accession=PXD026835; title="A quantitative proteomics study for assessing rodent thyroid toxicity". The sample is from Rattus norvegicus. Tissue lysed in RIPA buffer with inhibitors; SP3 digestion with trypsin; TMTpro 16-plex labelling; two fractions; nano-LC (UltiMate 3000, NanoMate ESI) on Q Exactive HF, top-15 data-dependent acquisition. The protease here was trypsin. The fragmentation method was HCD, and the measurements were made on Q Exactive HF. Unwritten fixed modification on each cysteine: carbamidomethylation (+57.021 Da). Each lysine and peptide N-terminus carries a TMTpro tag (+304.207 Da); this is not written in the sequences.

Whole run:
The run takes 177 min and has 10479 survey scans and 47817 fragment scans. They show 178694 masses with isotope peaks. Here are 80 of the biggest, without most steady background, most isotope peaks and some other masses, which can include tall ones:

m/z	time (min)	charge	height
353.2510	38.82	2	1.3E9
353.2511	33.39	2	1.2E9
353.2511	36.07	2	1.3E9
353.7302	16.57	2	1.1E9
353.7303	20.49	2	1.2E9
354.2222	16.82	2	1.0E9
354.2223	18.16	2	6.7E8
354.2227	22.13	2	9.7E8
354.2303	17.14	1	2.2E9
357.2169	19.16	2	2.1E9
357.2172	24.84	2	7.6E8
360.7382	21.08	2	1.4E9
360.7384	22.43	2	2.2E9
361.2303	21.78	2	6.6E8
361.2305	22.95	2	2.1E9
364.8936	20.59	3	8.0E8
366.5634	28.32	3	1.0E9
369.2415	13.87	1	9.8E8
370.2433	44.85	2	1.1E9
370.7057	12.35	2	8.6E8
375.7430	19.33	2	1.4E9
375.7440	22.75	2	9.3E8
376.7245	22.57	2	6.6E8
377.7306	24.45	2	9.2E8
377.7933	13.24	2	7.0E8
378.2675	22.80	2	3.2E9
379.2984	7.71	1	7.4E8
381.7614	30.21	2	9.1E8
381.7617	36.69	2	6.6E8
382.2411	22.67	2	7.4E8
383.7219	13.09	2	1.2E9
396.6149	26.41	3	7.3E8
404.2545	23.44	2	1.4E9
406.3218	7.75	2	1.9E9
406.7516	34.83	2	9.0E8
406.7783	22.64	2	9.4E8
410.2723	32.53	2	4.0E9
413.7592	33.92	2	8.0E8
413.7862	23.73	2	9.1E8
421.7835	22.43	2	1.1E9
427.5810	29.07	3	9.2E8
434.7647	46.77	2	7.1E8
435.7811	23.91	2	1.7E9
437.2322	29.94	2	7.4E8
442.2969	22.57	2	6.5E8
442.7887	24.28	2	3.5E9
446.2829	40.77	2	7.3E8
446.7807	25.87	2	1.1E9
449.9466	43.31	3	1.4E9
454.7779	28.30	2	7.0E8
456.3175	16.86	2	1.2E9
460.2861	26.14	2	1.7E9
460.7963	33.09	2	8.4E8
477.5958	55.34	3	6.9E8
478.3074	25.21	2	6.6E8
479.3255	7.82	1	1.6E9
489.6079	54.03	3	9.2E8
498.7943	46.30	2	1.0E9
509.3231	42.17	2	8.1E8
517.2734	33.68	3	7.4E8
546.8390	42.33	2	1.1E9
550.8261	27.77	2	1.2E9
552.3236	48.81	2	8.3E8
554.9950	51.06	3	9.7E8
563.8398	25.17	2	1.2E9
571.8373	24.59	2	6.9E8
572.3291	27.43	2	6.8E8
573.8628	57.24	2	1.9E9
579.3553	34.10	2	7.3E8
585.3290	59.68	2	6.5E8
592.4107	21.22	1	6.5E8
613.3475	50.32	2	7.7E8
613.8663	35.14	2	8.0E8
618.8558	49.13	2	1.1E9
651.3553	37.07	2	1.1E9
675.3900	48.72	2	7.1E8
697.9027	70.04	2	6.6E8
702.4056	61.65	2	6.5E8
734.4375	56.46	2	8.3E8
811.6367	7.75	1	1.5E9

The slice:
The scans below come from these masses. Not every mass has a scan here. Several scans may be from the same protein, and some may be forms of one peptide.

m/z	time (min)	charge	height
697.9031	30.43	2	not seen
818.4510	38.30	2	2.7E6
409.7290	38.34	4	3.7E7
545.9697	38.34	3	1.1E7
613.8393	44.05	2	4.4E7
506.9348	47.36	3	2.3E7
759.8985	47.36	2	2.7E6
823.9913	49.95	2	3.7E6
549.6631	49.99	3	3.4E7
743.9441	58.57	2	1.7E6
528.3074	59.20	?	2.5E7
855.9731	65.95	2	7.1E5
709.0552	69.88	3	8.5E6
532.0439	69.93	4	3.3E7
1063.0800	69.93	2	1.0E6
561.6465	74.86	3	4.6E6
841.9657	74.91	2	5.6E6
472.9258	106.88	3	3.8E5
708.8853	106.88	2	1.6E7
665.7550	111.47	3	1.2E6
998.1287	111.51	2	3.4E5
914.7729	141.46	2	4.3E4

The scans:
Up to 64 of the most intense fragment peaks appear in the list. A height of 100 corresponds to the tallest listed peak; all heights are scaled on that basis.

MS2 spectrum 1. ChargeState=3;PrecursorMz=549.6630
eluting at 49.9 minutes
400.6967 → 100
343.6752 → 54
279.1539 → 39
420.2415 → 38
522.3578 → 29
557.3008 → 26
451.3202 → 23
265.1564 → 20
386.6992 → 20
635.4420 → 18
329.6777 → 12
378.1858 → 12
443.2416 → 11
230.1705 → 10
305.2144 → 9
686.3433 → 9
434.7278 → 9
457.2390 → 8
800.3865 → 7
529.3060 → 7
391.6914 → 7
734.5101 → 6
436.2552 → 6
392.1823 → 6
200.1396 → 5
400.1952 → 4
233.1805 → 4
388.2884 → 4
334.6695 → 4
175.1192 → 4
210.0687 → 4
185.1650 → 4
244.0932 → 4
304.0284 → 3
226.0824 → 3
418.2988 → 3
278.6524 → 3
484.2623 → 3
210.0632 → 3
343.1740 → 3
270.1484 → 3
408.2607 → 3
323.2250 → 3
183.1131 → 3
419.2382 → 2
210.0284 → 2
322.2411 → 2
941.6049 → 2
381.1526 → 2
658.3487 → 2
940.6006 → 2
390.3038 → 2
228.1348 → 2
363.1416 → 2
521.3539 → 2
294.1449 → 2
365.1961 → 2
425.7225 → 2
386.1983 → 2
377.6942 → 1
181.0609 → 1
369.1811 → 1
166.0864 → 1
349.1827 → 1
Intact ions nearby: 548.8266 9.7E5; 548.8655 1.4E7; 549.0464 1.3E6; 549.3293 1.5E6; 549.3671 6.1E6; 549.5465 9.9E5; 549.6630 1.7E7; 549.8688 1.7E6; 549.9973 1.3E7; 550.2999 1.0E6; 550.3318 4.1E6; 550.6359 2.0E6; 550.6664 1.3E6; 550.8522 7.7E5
Best match: DHENIVIAK (99%)
Interpreted peaks: 451.3202 [y1 +K], 522.3578 [y2 +A], 635.4420 [y3 +I], 734.5101 [y4 +V], 420.2415 [b1 +D], 557.3008 [b2 +H], 279.1539 [b2++], 686.3433 [b3 +E], 343.6752 [b3++], 800.3865 [b4 +N], 400.6967 [b4++], 457.2390 [b5++ +I], 270.1484 [b2-H2O++], 334.6695 [b3-H2O++], 391.6914 [b4-H2O++], 392.1823 [b4-NH3++], 529.3060 [a2], 658.3487 [a3], 200.1396 [internal NI-CO], 226.0824 [internal EN-H2O], 228.1348 [internal NI], 244.0932 [internal EN], 363.1416 [internal HEN-H2O], 381.1526 [internal HEN], 305.2144 [intact tag]

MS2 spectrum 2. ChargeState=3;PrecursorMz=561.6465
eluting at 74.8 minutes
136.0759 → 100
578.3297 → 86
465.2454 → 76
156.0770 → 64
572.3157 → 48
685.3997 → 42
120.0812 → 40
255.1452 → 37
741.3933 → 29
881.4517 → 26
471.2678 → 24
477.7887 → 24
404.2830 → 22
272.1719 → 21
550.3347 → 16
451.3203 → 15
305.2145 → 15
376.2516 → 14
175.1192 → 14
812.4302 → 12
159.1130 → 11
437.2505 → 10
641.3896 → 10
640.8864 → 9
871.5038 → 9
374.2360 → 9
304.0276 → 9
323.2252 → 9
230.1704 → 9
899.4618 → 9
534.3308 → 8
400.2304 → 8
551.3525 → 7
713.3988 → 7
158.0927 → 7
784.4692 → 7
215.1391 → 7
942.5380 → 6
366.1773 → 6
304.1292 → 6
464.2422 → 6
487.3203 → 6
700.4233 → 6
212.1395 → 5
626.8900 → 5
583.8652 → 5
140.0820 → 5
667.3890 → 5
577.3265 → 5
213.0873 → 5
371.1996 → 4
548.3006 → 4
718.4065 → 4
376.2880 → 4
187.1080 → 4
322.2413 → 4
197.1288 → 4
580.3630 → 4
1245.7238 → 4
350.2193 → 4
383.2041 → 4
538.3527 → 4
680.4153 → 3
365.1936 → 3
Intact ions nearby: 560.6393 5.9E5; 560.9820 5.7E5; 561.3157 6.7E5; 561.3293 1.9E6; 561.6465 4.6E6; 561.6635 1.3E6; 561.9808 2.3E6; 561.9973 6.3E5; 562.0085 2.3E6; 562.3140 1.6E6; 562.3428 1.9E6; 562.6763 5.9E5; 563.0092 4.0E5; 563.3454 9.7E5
Best match: CLYASVLTAQPR (99%)
Interpreted peaks: 175.1192 [y1 +R], 272.1719 [y2 +P], 400.2304 [y3 +Q], 471.2678 [y4 +A], 572.3157 [y5 +T], 685.3997 [y6 +L], 784.4692 [y7 +V], 871.5038 [y8 +S], 942.5380 [y9 +A], 465.2454 [b1 +C], 578.3297 [b2 +L], 741.3933 [b3 +Y], 812.4302 [b4 +A], 899.4618 [b5 +S], 158.0927 [y1-NH3], 255.1452 [y2-NH3], 383.2041 [y3-NH3], 667.3890 [y6-H2O], 881.4517 [b5-H2O], 437.2505 [a1], 550.3347 [a2], 713.3988 [a3], 159.1130 [internal SV-CO], 187.1080 [internal SV], 197.1288 [internal LT-H2O], 215.1391 [internal LT], 136.0759 [immonium Y], 305.2145 [intact tag]

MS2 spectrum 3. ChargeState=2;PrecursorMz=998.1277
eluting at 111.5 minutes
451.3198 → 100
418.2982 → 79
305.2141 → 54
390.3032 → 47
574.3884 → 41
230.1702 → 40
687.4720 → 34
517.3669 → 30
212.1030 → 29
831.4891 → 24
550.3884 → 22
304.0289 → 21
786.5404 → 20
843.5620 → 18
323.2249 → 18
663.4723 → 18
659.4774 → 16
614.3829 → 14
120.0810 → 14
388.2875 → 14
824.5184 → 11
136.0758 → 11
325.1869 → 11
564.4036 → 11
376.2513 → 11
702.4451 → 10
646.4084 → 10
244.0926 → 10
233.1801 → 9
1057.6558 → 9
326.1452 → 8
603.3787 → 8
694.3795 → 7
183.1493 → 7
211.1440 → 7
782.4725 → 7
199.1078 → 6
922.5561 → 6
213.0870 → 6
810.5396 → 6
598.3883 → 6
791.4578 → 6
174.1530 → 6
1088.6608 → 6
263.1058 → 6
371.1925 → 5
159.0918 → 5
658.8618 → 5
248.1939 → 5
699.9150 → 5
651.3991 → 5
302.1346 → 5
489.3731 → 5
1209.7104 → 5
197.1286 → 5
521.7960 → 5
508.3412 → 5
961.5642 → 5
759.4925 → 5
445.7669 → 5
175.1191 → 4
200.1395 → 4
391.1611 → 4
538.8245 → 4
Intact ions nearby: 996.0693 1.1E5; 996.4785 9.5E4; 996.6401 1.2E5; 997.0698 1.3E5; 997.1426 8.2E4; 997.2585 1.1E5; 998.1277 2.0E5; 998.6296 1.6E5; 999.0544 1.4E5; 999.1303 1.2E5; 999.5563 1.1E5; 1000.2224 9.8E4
Best match: IVGLVGVDQFLVK (99%)
Interpreted peaks: 451.3198 [y1 +K], 550.3884 [y2 +V], 663.4723 [y3 +L], 810.5396 [y4 +F], 1209.7104 [y8], 418.2982 [b1 +I], 517.3669 [b2 +V], 574.3884 [b3 +G], 687.4720 [b4 +L], 786.5404 [b5 +V], 843.5620 [b6 +G], 1057.6558 [b8 +VD], 390.3032 [a1], 489.3731 [a2], 659.4774 [a4], 244.0926 [internal DQ], 371.1925 [internal VGVD], 391.1611 [internal DQF], 120.0810 [immonium F], 305.2141 [intact tag]

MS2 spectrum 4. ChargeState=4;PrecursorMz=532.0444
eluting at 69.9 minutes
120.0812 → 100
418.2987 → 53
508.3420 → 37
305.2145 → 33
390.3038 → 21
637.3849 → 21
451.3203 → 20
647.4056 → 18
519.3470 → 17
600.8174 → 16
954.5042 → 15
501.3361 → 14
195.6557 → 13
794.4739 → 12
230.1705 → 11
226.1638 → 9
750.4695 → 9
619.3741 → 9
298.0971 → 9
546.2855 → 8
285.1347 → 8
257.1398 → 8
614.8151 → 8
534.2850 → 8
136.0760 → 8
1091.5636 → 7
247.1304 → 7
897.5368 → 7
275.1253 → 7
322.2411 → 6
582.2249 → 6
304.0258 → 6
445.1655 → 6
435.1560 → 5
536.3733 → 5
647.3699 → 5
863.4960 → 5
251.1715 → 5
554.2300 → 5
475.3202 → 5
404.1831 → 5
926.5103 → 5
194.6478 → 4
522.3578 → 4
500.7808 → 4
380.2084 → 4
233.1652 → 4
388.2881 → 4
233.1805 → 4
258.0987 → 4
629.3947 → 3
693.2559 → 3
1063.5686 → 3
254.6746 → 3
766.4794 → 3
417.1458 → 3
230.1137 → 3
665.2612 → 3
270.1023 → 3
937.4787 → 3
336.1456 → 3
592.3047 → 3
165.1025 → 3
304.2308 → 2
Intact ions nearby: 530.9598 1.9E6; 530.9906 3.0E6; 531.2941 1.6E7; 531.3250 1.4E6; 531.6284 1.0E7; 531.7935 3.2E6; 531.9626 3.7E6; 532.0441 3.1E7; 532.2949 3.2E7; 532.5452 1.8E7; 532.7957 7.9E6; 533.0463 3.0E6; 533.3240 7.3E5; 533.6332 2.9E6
Best match: ITQFCHHFLEGK (99%)
Interpreted peaks: 451.3203 [y1 +K], 226.1638 [y1++], 508.3420 [y2 +G], 254.6746 [y2++], 637.3849 [y3 +E], 750.4695 [y4 +L], 897.5368 [y5 +F], 418.2987 [b1 +I], 519.3470 [b2 +T], 647.4056 [b3 +Q], 794.4739 [b4 +F], 954.5042 [b5 +C], 1091.5636 [b6 +H], 546.2855 [b6++], 614.8151 [b7++ +H], 619.3741 [y3-H2O], 501.3361 [b2-H2O], 629.3947 [b3-H2O], 937.4787 [b5-NH3], 390.3038 [a1], 766.4794 [a4], 926.5103 [a5], 1063.5686 [a6], 230.1137 [internal TQ], 247.1304 [internal HH-CO], 257.1398 [internal HF-CO], 270.1023 [internal CH-CO], 275.1253 [internal HH], 285.1347 [internal HF], 298.0971 [internal CH], 435.1560 [internal CHH], 445.1655 [internal FCH], 582.2249 [internal FCHH], 120.0812 [immonium F], 305.2145 [intact tag]

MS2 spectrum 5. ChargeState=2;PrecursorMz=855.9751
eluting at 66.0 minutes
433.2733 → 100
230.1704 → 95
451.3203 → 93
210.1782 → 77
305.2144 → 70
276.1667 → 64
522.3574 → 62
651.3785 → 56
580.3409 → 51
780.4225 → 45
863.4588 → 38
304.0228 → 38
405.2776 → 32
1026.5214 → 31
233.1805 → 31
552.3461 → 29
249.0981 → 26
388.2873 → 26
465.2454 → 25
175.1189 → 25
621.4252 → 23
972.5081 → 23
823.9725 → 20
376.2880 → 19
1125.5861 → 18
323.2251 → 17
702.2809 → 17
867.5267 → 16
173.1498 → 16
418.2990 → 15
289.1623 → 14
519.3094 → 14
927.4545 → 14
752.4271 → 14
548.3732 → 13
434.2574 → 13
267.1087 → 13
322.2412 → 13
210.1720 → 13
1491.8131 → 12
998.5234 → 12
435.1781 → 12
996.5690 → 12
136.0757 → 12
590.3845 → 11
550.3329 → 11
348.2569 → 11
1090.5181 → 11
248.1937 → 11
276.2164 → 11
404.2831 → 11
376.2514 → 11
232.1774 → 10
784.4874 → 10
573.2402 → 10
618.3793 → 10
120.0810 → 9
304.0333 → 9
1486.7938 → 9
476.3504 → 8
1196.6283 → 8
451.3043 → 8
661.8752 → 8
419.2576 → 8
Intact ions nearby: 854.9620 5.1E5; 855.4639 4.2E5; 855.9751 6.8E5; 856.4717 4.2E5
Best match: QFAEM[+15.9949]YVAK (99%)
Interpreted peaks: 451.3203 [y1 +K], 522.3574 [y2 +A], 621.4252 [y3 +V], 784.4874 [y4 +Y], 433.2733 [b1 +Q], 580.3409 [b2 +F], 651.3785 [b3 +A], 780.4225 [b4 +E], 927.4545 [b5 +M[+15.9949]], 1090.5181 [b6 +Y], 867.5267 [y5-CH4SO], 996.5690 [y6-CH4SO], 863.4588 [b5-CH4SO], 1026.5214 [b6-CH4SO], 1125.5861 [b7-CH4SO], 1196.6283 [b8-CH4SO], 405.2776 [a1], 552.3461 [a2], 752.4271 [a4], 823.9725 [p-CH4SO++], 120.0810 [immonium F], 136.0757 [immonium Y], 305.2144 [intact tag]

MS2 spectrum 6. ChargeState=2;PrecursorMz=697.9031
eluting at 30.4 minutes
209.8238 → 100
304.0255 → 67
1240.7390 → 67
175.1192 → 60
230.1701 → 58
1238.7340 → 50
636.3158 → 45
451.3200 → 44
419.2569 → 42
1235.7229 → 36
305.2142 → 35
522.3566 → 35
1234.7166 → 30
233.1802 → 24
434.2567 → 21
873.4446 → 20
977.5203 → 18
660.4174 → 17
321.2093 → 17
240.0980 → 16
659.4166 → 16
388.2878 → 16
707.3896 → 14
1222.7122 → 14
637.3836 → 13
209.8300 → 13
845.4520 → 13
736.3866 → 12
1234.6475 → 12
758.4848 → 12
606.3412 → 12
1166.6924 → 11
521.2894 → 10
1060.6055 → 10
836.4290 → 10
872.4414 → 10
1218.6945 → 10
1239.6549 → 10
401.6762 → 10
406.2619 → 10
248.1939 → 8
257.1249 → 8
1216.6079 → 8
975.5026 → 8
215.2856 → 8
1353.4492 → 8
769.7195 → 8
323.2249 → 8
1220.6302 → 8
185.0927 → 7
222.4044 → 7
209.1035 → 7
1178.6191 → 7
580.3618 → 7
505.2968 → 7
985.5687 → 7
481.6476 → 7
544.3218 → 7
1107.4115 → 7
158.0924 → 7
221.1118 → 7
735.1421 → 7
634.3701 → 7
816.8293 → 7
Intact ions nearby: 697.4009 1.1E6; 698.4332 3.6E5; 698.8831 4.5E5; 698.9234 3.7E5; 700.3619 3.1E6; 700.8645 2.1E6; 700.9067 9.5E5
Best match: TDDVHAK selected as M+1 (85%)
Interpreted peaks: 451.3200 [y1 +K], 522.3566 [y2 +A], 659.4166 [y3 +H], 758.4848 [y4 +V], 406.2619 [b1 +T], 521.2894 [b2 +D], 636.3158 [b3 +D], 872.4414 [b5 +VH], 305.2142 [intact tag], 660.4174 [y3 M+1], 873.4446 [b5 M+1]

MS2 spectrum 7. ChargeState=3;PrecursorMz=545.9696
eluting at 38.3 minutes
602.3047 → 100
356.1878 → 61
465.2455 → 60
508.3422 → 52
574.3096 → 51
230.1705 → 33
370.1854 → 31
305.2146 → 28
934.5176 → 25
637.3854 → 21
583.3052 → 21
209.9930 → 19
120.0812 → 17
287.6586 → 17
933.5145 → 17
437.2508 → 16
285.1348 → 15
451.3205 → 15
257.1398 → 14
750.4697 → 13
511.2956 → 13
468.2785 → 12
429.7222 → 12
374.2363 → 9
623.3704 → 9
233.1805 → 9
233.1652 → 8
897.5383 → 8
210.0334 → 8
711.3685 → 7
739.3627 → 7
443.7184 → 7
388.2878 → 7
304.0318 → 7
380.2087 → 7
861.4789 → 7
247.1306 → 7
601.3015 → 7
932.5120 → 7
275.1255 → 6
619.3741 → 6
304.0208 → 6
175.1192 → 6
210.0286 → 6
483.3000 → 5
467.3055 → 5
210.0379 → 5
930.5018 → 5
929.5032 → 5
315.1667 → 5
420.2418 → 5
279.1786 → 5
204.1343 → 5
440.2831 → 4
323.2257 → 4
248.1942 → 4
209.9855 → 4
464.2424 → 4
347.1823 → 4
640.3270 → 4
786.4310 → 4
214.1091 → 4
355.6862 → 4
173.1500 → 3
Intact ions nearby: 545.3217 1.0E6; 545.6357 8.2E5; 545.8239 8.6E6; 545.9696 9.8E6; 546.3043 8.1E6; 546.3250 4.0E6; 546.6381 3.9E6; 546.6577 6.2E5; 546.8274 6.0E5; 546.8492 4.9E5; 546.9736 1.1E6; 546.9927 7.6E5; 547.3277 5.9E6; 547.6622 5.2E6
Relative to scan 4, the neutral mass is about 489.26 Da lighter. Recurring here: that scan's y1, y2, y3, y4 and y5. Moved by the same mass, divided by the ion's charge: that scan's b5 to 465.2455 (b1 here), b6 to 602.3047 (b2 here), b7++ to 370.1854 (b3++ here).
Best match: CHHFLEGK (99%)
Interpreted peaks: 451.3205 [y1 +K], 508.3422 [y2 +G], 637.3854 [y3 +E], 750.4697 [y4 +L], 897.5383 [y5 +F], 465.2455 [b1 +C], 602.3047 [b2 +H], 739.3627 [b3 +H], 370.1854 [b3++], 443.7184 [b4++ +F], 619.3741 [y3-H2O], 437.2508 [a1], 574.3096 [a2], 711.3685 [a3], 247.1306 [internal HH-CO], 257.1398 [internal HF-CO], 275.1255 [internal HH], 285.1348 [internal HF], 120.0812 [immonium F], 305.2146 [intact tag]

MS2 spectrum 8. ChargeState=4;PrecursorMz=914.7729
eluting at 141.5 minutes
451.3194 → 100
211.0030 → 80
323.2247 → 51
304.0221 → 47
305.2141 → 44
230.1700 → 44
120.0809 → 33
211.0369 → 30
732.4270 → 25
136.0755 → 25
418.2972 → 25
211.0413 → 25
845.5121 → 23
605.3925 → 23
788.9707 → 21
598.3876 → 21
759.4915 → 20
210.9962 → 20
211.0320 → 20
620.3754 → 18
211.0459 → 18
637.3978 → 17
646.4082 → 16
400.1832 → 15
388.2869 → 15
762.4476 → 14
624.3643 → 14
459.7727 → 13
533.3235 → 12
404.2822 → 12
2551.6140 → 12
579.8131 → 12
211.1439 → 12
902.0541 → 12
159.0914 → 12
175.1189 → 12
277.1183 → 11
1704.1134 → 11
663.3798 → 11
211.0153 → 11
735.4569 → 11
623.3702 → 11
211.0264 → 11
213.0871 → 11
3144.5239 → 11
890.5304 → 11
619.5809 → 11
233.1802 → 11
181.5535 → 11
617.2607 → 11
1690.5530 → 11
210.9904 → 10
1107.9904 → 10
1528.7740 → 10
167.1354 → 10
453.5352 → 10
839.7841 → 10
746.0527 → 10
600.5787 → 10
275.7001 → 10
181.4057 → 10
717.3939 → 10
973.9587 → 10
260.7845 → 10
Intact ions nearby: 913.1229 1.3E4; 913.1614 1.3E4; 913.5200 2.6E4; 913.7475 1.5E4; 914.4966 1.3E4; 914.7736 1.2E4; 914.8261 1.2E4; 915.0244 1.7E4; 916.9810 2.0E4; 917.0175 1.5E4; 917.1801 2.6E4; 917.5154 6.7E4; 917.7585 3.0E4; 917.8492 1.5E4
Best match: no reliable match

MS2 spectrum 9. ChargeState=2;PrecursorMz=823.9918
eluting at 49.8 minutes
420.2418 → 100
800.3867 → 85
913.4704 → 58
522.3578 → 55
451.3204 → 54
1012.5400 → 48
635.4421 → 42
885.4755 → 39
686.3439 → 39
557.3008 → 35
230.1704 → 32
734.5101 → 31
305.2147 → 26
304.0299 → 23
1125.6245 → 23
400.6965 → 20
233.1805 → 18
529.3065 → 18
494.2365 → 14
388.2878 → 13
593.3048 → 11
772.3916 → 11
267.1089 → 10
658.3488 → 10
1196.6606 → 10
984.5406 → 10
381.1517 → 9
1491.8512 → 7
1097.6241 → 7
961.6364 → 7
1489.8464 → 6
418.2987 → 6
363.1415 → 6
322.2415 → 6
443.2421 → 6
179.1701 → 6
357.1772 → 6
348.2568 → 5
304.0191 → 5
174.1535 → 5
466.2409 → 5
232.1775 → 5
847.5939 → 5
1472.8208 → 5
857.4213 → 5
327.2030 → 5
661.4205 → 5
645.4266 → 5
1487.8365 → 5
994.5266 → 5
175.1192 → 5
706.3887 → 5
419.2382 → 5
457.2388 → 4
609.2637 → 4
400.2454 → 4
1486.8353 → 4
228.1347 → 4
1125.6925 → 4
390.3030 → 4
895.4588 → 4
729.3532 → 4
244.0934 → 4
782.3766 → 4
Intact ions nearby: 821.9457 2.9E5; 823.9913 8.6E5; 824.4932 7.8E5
The same neutral mass as scan 1, at another charge and at about the same time. Recurring here: that scan's b3, b4, b4++, b5++, y1, y2, y3 and y4.
Best match: DHENIVIAK (99%)
Interpreted peaks: 451.3204 [y1 +K], 522.3578 [y2 +A], 635.4421 [y3 +I], 734.5101 [y4 +V], 847.5939 [y5 +I], 961.6364 [y6 +N], 420.2418 [b1 +D], 557.3008 [b2 +H], 686.3439 [b3 +E], 800.3867 [b4 +N], 400.6965 [b4++], 913.4704 [b5 +I], 457.2388 [b5++], 1012.5400 [b6 +V], 1125.6245 [b7 +I], 1196.6606 [b8 +A], 782.3766 [b4-H2O], 895.4588 [b5-H2O], 994.5266 [b6-H2O], 529.3065 [a2], 658.3488 [a3], 772.3916 [a4], 885.4755 [a5], 984.5406 [a6], 1097.6241 [a7], 228.1347 [internal NI], 244.0934 [internal EN], 267.1089 [internal HE], 327.2030 [internal NIV], 357.1772 [internal ENI], 363.1415 [internal HEN-H2O], 381.1517 [internal HEN], 494.2365 [internal HENI], 305.2147 [intact tag]

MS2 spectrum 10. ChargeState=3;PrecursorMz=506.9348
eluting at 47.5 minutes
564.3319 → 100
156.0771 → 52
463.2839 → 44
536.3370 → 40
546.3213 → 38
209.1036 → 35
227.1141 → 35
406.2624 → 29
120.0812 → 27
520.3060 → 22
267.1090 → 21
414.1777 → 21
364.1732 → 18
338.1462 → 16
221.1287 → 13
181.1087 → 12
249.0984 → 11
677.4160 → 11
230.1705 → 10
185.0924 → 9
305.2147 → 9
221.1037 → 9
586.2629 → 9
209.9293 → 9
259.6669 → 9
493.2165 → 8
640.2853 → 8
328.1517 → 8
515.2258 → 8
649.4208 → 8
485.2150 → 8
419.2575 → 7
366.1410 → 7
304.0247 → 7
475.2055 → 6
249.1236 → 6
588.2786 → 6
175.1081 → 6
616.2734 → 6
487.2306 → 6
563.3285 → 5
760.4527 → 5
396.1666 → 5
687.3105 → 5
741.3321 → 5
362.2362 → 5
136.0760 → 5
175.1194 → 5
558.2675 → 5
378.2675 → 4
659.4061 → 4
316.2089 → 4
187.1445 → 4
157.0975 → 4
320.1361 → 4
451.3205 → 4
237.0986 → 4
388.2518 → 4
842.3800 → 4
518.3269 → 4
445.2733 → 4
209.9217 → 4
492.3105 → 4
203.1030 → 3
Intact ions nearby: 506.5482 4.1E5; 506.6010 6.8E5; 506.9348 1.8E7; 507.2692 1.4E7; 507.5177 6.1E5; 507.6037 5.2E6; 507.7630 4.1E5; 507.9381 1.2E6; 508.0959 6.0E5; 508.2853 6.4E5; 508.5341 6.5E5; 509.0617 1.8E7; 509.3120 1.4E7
Best match: TGTITTFEHAH (99%)
Interpreted peaks: 156.0771 [y1 +H], 227.1141 [y2 +A], 364.1732 [y3 +H], 493.2165 [y4 +E], 640.2853 [y5 +F], 741.3321 [y6 +T], 842.3800 [y7 +T], 406.2624 [b1 +T], 463.2839 [b2 +G], 564.3319 [b3 +T], 677.4160 [b4 +I], 209.1036 [y2-H2O], 475.2055 [y4-H2O], 445.2733 [b2-H2O], 546.3213 [b3-H2O], 659.4061 [b4-H2O], 760.4527 [b5-H2O], 378.2675 [a1], 536.3370 [a3], 649.4208 [a4], 175.1081 [internal TT-CO], 185.0924 [internal TT-H2O], 203.1030 [internal TT], 221.1287 [internal TF-CO], 249.0984 [internal EH-H2O], 249.1236 [internal TF], 267.1090 [internal EH], 320.1361 [internal EHA-H2O], 338.1462 [internal EHA], 396.1666 [internal FEH-H2O], 414.1777 [internal FEH], 485.2150 [internal FEHA], 515.2258 [internal TFEH], 120.0812 [immonium F], 305.2147 [intact tag]

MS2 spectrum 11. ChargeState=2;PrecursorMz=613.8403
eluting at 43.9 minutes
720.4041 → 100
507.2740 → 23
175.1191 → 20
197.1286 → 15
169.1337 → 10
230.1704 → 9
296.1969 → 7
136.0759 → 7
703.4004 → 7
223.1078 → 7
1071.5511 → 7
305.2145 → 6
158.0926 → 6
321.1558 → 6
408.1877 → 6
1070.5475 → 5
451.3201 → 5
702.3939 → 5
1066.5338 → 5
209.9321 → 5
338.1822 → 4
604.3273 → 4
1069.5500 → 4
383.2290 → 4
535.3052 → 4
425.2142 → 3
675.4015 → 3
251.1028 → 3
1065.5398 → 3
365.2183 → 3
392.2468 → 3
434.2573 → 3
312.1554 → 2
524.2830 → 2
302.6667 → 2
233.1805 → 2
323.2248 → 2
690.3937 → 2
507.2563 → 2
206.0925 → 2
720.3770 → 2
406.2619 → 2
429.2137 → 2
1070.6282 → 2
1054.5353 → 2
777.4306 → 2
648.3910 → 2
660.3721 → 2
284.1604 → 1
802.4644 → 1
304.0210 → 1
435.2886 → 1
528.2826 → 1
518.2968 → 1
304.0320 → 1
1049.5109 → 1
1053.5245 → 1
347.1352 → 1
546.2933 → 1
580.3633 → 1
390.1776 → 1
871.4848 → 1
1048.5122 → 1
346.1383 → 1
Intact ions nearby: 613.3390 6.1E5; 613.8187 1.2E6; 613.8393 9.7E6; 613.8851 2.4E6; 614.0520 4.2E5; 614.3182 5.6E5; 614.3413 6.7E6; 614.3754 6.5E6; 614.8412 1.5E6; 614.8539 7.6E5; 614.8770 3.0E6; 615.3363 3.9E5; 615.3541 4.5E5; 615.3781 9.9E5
Best match: SDPVVSYR (99%)
Interpreted peaks: 175.1191 [y1 +R], 338.1822 [y2 +Y], 425.2142 [y3 +S], 524.2830 [y4 +V], 720.4041 [y6 +PV], 392.2468 [b1 +S], 507.2740 [b2 +D], 604.3273 [b3 +P], 703.4004 [b4 +V], 802.4644 [b5 +V], 158.0926 [y1-NH3], 321.1558 [y2-NH3], 408.1877 [y3-NH3], 507.2563 [y4-NH3], 702.3939 [y6-H2O], 871.4848 [b6-H2O], 675.4015 [a4], 169.1337 [internal PV-CO], 197.1286 [internal PV], 223.1078 [internal SY-CO], 251.1028 [internal SY], 296.1969 [internal PVV], 312.1554 [internal DPV], 383.2290 [internal PVVS], 546.2933 [internal PVVSY], 136.0759 [immonium Y], 305.2145 [intact tag]

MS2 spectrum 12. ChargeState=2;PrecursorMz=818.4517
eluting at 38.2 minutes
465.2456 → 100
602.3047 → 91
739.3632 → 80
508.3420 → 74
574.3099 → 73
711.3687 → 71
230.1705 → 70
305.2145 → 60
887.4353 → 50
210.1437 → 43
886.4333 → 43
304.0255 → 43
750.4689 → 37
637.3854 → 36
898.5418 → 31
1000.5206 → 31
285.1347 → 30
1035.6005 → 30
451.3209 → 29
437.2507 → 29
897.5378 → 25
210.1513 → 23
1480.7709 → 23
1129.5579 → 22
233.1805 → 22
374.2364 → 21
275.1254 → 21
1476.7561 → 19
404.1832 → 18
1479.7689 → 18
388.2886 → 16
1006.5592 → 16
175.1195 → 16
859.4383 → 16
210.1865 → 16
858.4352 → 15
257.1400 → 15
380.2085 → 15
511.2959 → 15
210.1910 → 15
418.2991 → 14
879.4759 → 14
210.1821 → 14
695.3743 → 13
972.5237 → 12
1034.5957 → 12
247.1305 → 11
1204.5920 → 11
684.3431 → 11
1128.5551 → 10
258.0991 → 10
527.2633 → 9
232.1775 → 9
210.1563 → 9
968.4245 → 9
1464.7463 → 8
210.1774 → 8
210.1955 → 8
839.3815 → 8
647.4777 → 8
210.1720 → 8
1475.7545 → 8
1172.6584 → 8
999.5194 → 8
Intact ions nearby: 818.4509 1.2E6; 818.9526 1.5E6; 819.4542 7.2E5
Same neutral mass as scan 7, at another charge and at about the same time. Recurring here: scan 7's b1, b2, b3, y1, y2, y3, y4 and y5.
Best match: CHHFLEGK (99%)
Interpreted peaks: 451.3209 [y1 +K], 508.3420 [y2 +G], 637.3854 [y3 +E], 750.4689 [y4 +L], 897.5378 [y5 +F], 1034.5957 [y6 +H], 465.2456 [b1 +C], 602.3047 [b2 +H], 739.3632 [b3 +H], 886.4333 [b4 +F], 999.5194 [b5 +L], 1128.5551 [b6 +E], 437.2507 [a1], 574.3099 [a2], 711.3687 [a3], 858.4352 [a4], 247.1305 [internal HH-CO], 257.1400 [internal HF-CO], 275.1254 [internal HH], 285.1347 [internal HF], 527.2633 [internal HFLE], 305.2145 [intact tag], 859.4383 [a4 M+1]

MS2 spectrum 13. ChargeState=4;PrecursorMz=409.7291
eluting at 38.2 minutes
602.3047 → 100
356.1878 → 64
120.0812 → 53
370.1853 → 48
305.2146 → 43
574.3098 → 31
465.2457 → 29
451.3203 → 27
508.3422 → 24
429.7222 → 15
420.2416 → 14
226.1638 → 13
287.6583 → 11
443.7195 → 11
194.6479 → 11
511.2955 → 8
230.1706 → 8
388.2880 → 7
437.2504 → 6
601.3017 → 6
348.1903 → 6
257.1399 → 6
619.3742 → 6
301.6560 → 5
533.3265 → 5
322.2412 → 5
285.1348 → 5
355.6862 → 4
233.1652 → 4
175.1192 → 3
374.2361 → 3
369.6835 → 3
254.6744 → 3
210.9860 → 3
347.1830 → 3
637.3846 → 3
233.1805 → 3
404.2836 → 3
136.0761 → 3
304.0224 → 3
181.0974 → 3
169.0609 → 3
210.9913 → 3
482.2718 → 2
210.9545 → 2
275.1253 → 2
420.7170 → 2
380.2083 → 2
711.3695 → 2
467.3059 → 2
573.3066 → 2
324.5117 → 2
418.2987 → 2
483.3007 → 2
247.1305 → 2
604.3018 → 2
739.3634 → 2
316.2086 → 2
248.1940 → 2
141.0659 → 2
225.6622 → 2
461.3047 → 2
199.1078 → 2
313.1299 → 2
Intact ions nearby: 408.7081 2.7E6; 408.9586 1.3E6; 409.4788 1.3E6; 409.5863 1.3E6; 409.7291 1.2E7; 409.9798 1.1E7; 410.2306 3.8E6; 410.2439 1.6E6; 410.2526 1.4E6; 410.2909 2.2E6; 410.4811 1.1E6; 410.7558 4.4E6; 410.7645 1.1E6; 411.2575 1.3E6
The same neutral mass as scan 7, at another charge and at about the same time. Shared peaks include that scan's b1, b2, b3, b3++, b4++, y1, y2 and y3.
Best match: CHHFLEGK (99%)
Interpreted peaks: 451.3203 [y1 +K], 226.1638 [y1++], 508.3422 [y2 +G], 254.6744 [y2++], 637.3846 [y3 +E], 465.2457 [b1 +C], 602.3047 [b2 +H], 301.6560 [b2++], 739.3634 [b3 +H], 370.1853 [b3++], 443.7195 [b4++ +F], 619.3742 [y3-H2O], 437.2504 [a1], 574.3098 [a2], 711.3695 [a3], 247.1305 [internal HH-CO], 257.1399 [internal HF-CO], 275.1253 [internal HH], 285.1348 [internal HF], 120.0812 [immonium F], 305.2146 [intact tag]

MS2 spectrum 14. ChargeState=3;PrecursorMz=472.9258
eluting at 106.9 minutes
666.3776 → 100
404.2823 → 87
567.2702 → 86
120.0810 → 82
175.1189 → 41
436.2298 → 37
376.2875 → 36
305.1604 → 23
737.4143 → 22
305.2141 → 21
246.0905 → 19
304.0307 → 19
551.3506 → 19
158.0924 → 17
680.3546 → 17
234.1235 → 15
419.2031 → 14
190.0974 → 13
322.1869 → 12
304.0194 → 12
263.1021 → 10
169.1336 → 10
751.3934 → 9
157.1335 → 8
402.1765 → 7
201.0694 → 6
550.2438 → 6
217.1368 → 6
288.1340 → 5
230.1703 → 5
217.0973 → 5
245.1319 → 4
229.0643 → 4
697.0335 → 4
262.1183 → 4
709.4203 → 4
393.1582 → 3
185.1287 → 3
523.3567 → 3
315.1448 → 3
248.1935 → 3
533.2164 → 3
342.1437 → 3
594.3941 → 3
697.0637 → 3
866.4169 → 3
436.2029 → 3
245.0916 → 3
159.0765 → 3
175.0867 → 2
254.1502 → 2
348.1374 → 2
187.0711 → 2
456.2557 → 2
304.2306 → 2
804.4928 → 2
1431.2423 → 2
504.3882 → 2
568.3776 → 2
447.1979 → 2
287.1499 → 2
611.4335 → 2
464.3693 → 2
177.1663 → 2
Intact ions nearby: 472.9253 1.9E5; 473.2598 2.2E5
Best match: VFDAIMNFR (99%)
Interpreted peaks: 175.1189 [y1 +R], 322.1869 [y2 +F], 436.2298 [y3 +N], 567.2702 [y4 +M], 680.3546 [y5 +I], 751.3934 [y6 +A], 866.4169 [y7 +D], 404.2823 [b1 +V], 551.3506 [b2 +F], 666.3776 [b3 +D], 737.4143 [b4 +A], 158.0924 [y1-NH3], 305.1604 [y2-NH3], 419.2031 [y3-NH3], 550.2438 [y4-NH3], 376.2875 [a1], 523.3567 [a2], 709.4203 [a4], 157.1335 [internal AI-CO], 159.0765 [internal DA-CO], 185.1287 [internal AI], 187.0711 [internal DA], 217.1368 [internal IM-CO], 234.1235 [internal NF-CO], 245.1319 [internal IM], 246.0905 [internal MN], 262.1183 [internal NF], 263.1021 [internal FD], 393.1582 [internal MNF], 120.0810 [immonium F], 305.2141 [intact tag]

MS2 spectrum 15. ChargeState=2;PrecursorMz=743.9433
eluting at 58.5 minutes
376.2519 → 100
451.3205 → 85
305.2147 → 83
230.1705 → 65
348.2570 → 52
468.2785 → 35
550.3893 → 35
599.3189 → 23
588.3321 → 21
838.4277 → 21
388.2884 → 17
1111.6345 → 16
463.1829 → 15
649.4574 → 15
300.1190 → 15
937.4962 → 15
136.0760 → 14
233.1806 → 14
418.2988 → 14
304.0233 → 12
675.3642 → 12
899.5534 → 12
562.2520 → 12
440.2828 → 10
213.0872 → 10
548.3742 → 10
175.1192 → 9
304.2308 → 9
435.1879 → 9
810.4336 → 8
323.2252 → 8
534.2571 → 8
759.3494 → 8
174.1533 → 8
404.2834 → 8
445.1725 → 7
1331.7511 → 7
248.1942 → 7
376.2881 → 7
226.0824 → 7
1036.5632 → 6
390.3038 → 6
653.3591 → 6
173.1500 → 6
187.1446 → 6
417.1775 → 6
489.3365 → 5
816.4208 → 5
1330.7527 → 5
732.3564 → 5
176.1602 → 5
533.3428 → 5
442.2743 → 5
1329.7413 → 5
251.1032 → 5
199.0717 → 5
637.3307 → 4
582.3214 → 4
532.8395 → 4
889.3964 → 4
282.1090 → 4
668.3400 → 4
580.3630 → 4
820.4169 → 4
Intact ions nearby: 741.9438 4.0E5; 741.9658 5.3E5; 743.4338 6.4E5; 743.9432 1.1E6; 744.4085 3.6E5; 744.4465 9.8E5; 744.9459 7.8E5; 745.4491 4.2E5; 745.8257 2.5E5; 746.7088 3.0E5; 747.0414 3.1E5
Best match: APDSYVVK (99%)
Interpreted peaks: 451.3205 [y1 +K], 550.3893 [y2 +V], 649.4574 [y3 +V], 899.5534 [y5 +SY], 1111.6345 [y7 +PD], 376.2519 [b1 +A], 588.3321 [b3 +PD], 675.3642 [b4 +S], 838.4277 [b5 +Y], 937.4962 [b6 +V], 1036.5632 [b7 +V], 820.4169 [b5-H2O], 348.2570 [a1], 810.4336 [a5], 213.0872 [internal PD], 251.1032 [internal SY], 282.1090 [internal PDS-H2O], 300.1190 [internal PDS], 463.1829 [internal PDSY], 562.2520 [internal PDSYV], 136.0760 [immonium Y], 305.2147 [intact tag]

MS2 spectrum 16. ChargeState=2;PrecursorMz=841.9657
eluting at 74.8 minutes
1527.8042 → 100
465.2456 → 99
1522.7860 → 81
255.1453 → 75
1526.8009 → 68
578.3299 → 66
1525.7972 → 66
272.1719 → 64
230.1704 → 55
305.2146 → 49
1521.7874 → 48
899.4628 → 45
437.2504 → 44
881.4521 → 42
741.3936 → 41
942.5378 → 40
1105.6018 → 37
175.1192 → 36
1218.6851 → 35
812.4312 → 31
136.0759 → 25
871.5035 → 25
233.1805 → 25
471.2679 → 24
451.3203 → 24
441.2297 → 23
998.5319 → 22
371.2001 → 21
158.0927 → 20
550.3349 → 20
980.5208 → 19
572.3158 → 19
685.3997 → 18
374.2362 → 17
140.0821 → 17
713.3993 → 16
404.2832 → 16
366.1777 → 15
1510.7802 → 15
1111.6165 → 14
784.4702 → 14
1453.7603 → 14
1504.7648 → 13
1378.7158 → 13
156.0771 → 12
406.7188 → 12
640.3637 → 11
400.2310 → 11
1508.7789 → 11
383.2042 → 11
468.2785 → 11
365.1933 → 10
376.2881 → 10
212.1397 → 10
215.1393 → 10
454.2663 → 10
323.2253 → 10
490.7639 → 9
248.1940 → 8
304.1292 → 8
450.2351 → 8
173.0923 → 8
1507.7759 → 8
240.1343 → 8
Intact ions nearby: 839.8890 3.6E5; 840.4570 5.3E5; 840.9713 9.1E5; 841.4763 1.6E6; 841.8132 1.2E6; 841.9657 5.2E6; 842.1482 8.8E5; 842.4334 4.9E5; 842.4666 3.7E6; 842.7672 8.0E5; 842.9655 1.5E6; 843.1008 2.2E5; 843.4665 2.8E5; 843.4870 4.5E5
The same neutral mass as scan 2, in a different charge state and at about the same time. The peaks in common include scan 2's y2, y3, y4, y5, y6, y7, y8 and y9.
Best match: CLYASVLTAQPR (99%)
Interpreted peaks: 175.1192 [y1 +R], 272.1719 [y2 +P], 400.2310 [y3 +Q], 471.2679 [y4 +A], 572.3158 [y5 +T], 685.3997 [y6 +L], 784.4702 [y7 +V], 871.5035 [y8 +S], 942.5378 [y9 +A], 1105.6018 [y10 +Y], 1218.6851 [y11 +L], 465.2456 [b1 +C], 578.3299 [b2 +L], 741.3936 [b3 +Y], 812.4312 [b4 +A], 899.4628 [b5 +S], 998.5319 [b6 +V], 1111.6165 [b7 +L], 158.0927 [y1-NH3], 255.1453 [y2-NH3], 383.2042 [y3-NH3], 881.4521 [b5-H2O], 980.5208 [b6-H2O], 437.2504 [a1], 550.3349 [a2], 713.3993 [a3], 173.0923 [internal TA], 215.1393 [internal LT], 136.0759 [immonium Y], 305.2146 [intact tag]

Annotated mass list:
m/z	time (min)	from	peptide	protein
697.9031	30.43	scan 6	TDDVHAK selected as M+1	Ddx1
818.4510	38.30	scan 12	CHHFLEGK	P4hb
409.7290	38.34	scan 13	CHHFLEGK	P4hb
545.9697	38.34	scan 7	CHHFLEGK	P4hb
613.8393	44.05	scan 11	SDPVVSYR	Eef2
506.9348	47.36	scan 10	TGTITTFEHAH	Eef2
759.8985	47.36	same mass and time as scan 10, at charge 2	TGTITTFEHAH	Eef2
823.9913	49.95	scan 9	DHENIVIAK	P4hb
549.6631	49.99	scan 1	DHENIVIAK	P4hb
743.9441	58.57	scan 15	APDSYVVK	Ddx1
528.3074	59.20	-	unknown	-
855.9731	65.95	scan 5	QFAEM[+15.9949]YVAK	Eef2
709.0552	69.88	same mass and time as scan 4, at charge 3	ITQFCHHFLEGK	P4hb
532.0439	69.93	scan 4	ITQFCHHFLEGK	P4hb
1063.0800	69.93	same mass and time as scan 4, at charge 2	ITQFCHHFLEGK	P4hb
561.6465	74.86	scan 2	CLYASVLTAQPR	Eef2
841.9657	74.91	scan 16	CLYASVLTAQPR	Eef2
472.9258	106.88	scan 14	VFDAIMNFR	Eef2
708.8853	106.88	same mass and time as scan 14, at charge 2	VFDAIMNFR	Eef2
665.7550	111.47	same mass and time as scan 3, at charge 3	IVGLVGVDQFLVK	Eef2
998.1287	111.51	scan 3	IVGLVGVDQFLVK	Eef2
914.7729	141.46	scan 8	unknown	-

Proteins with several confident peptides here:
- Scans 1, 4, 7, 9, 12 and 13: 3 peptides of Protein disulfide-isomerase (P4hb, P04785). These scans cover residues 341-352 and 418-426 of its 509 residues.
- Scans 2, 3, 5, 10, 11, 14 and 16: 6 peptides of Elongation factor 2 (Eef2, P05197). These scans cover residues 227-235, 300-308, 469-492, 573-580 and 728-739 of its 858 residues.
- Scans 6 and 15: 2 peptides of ATP-dependent RNA helicase DDX1 (Ddx1, Q641Y8). These scans cover residues 261-268 and 466-472 of its 740 residues.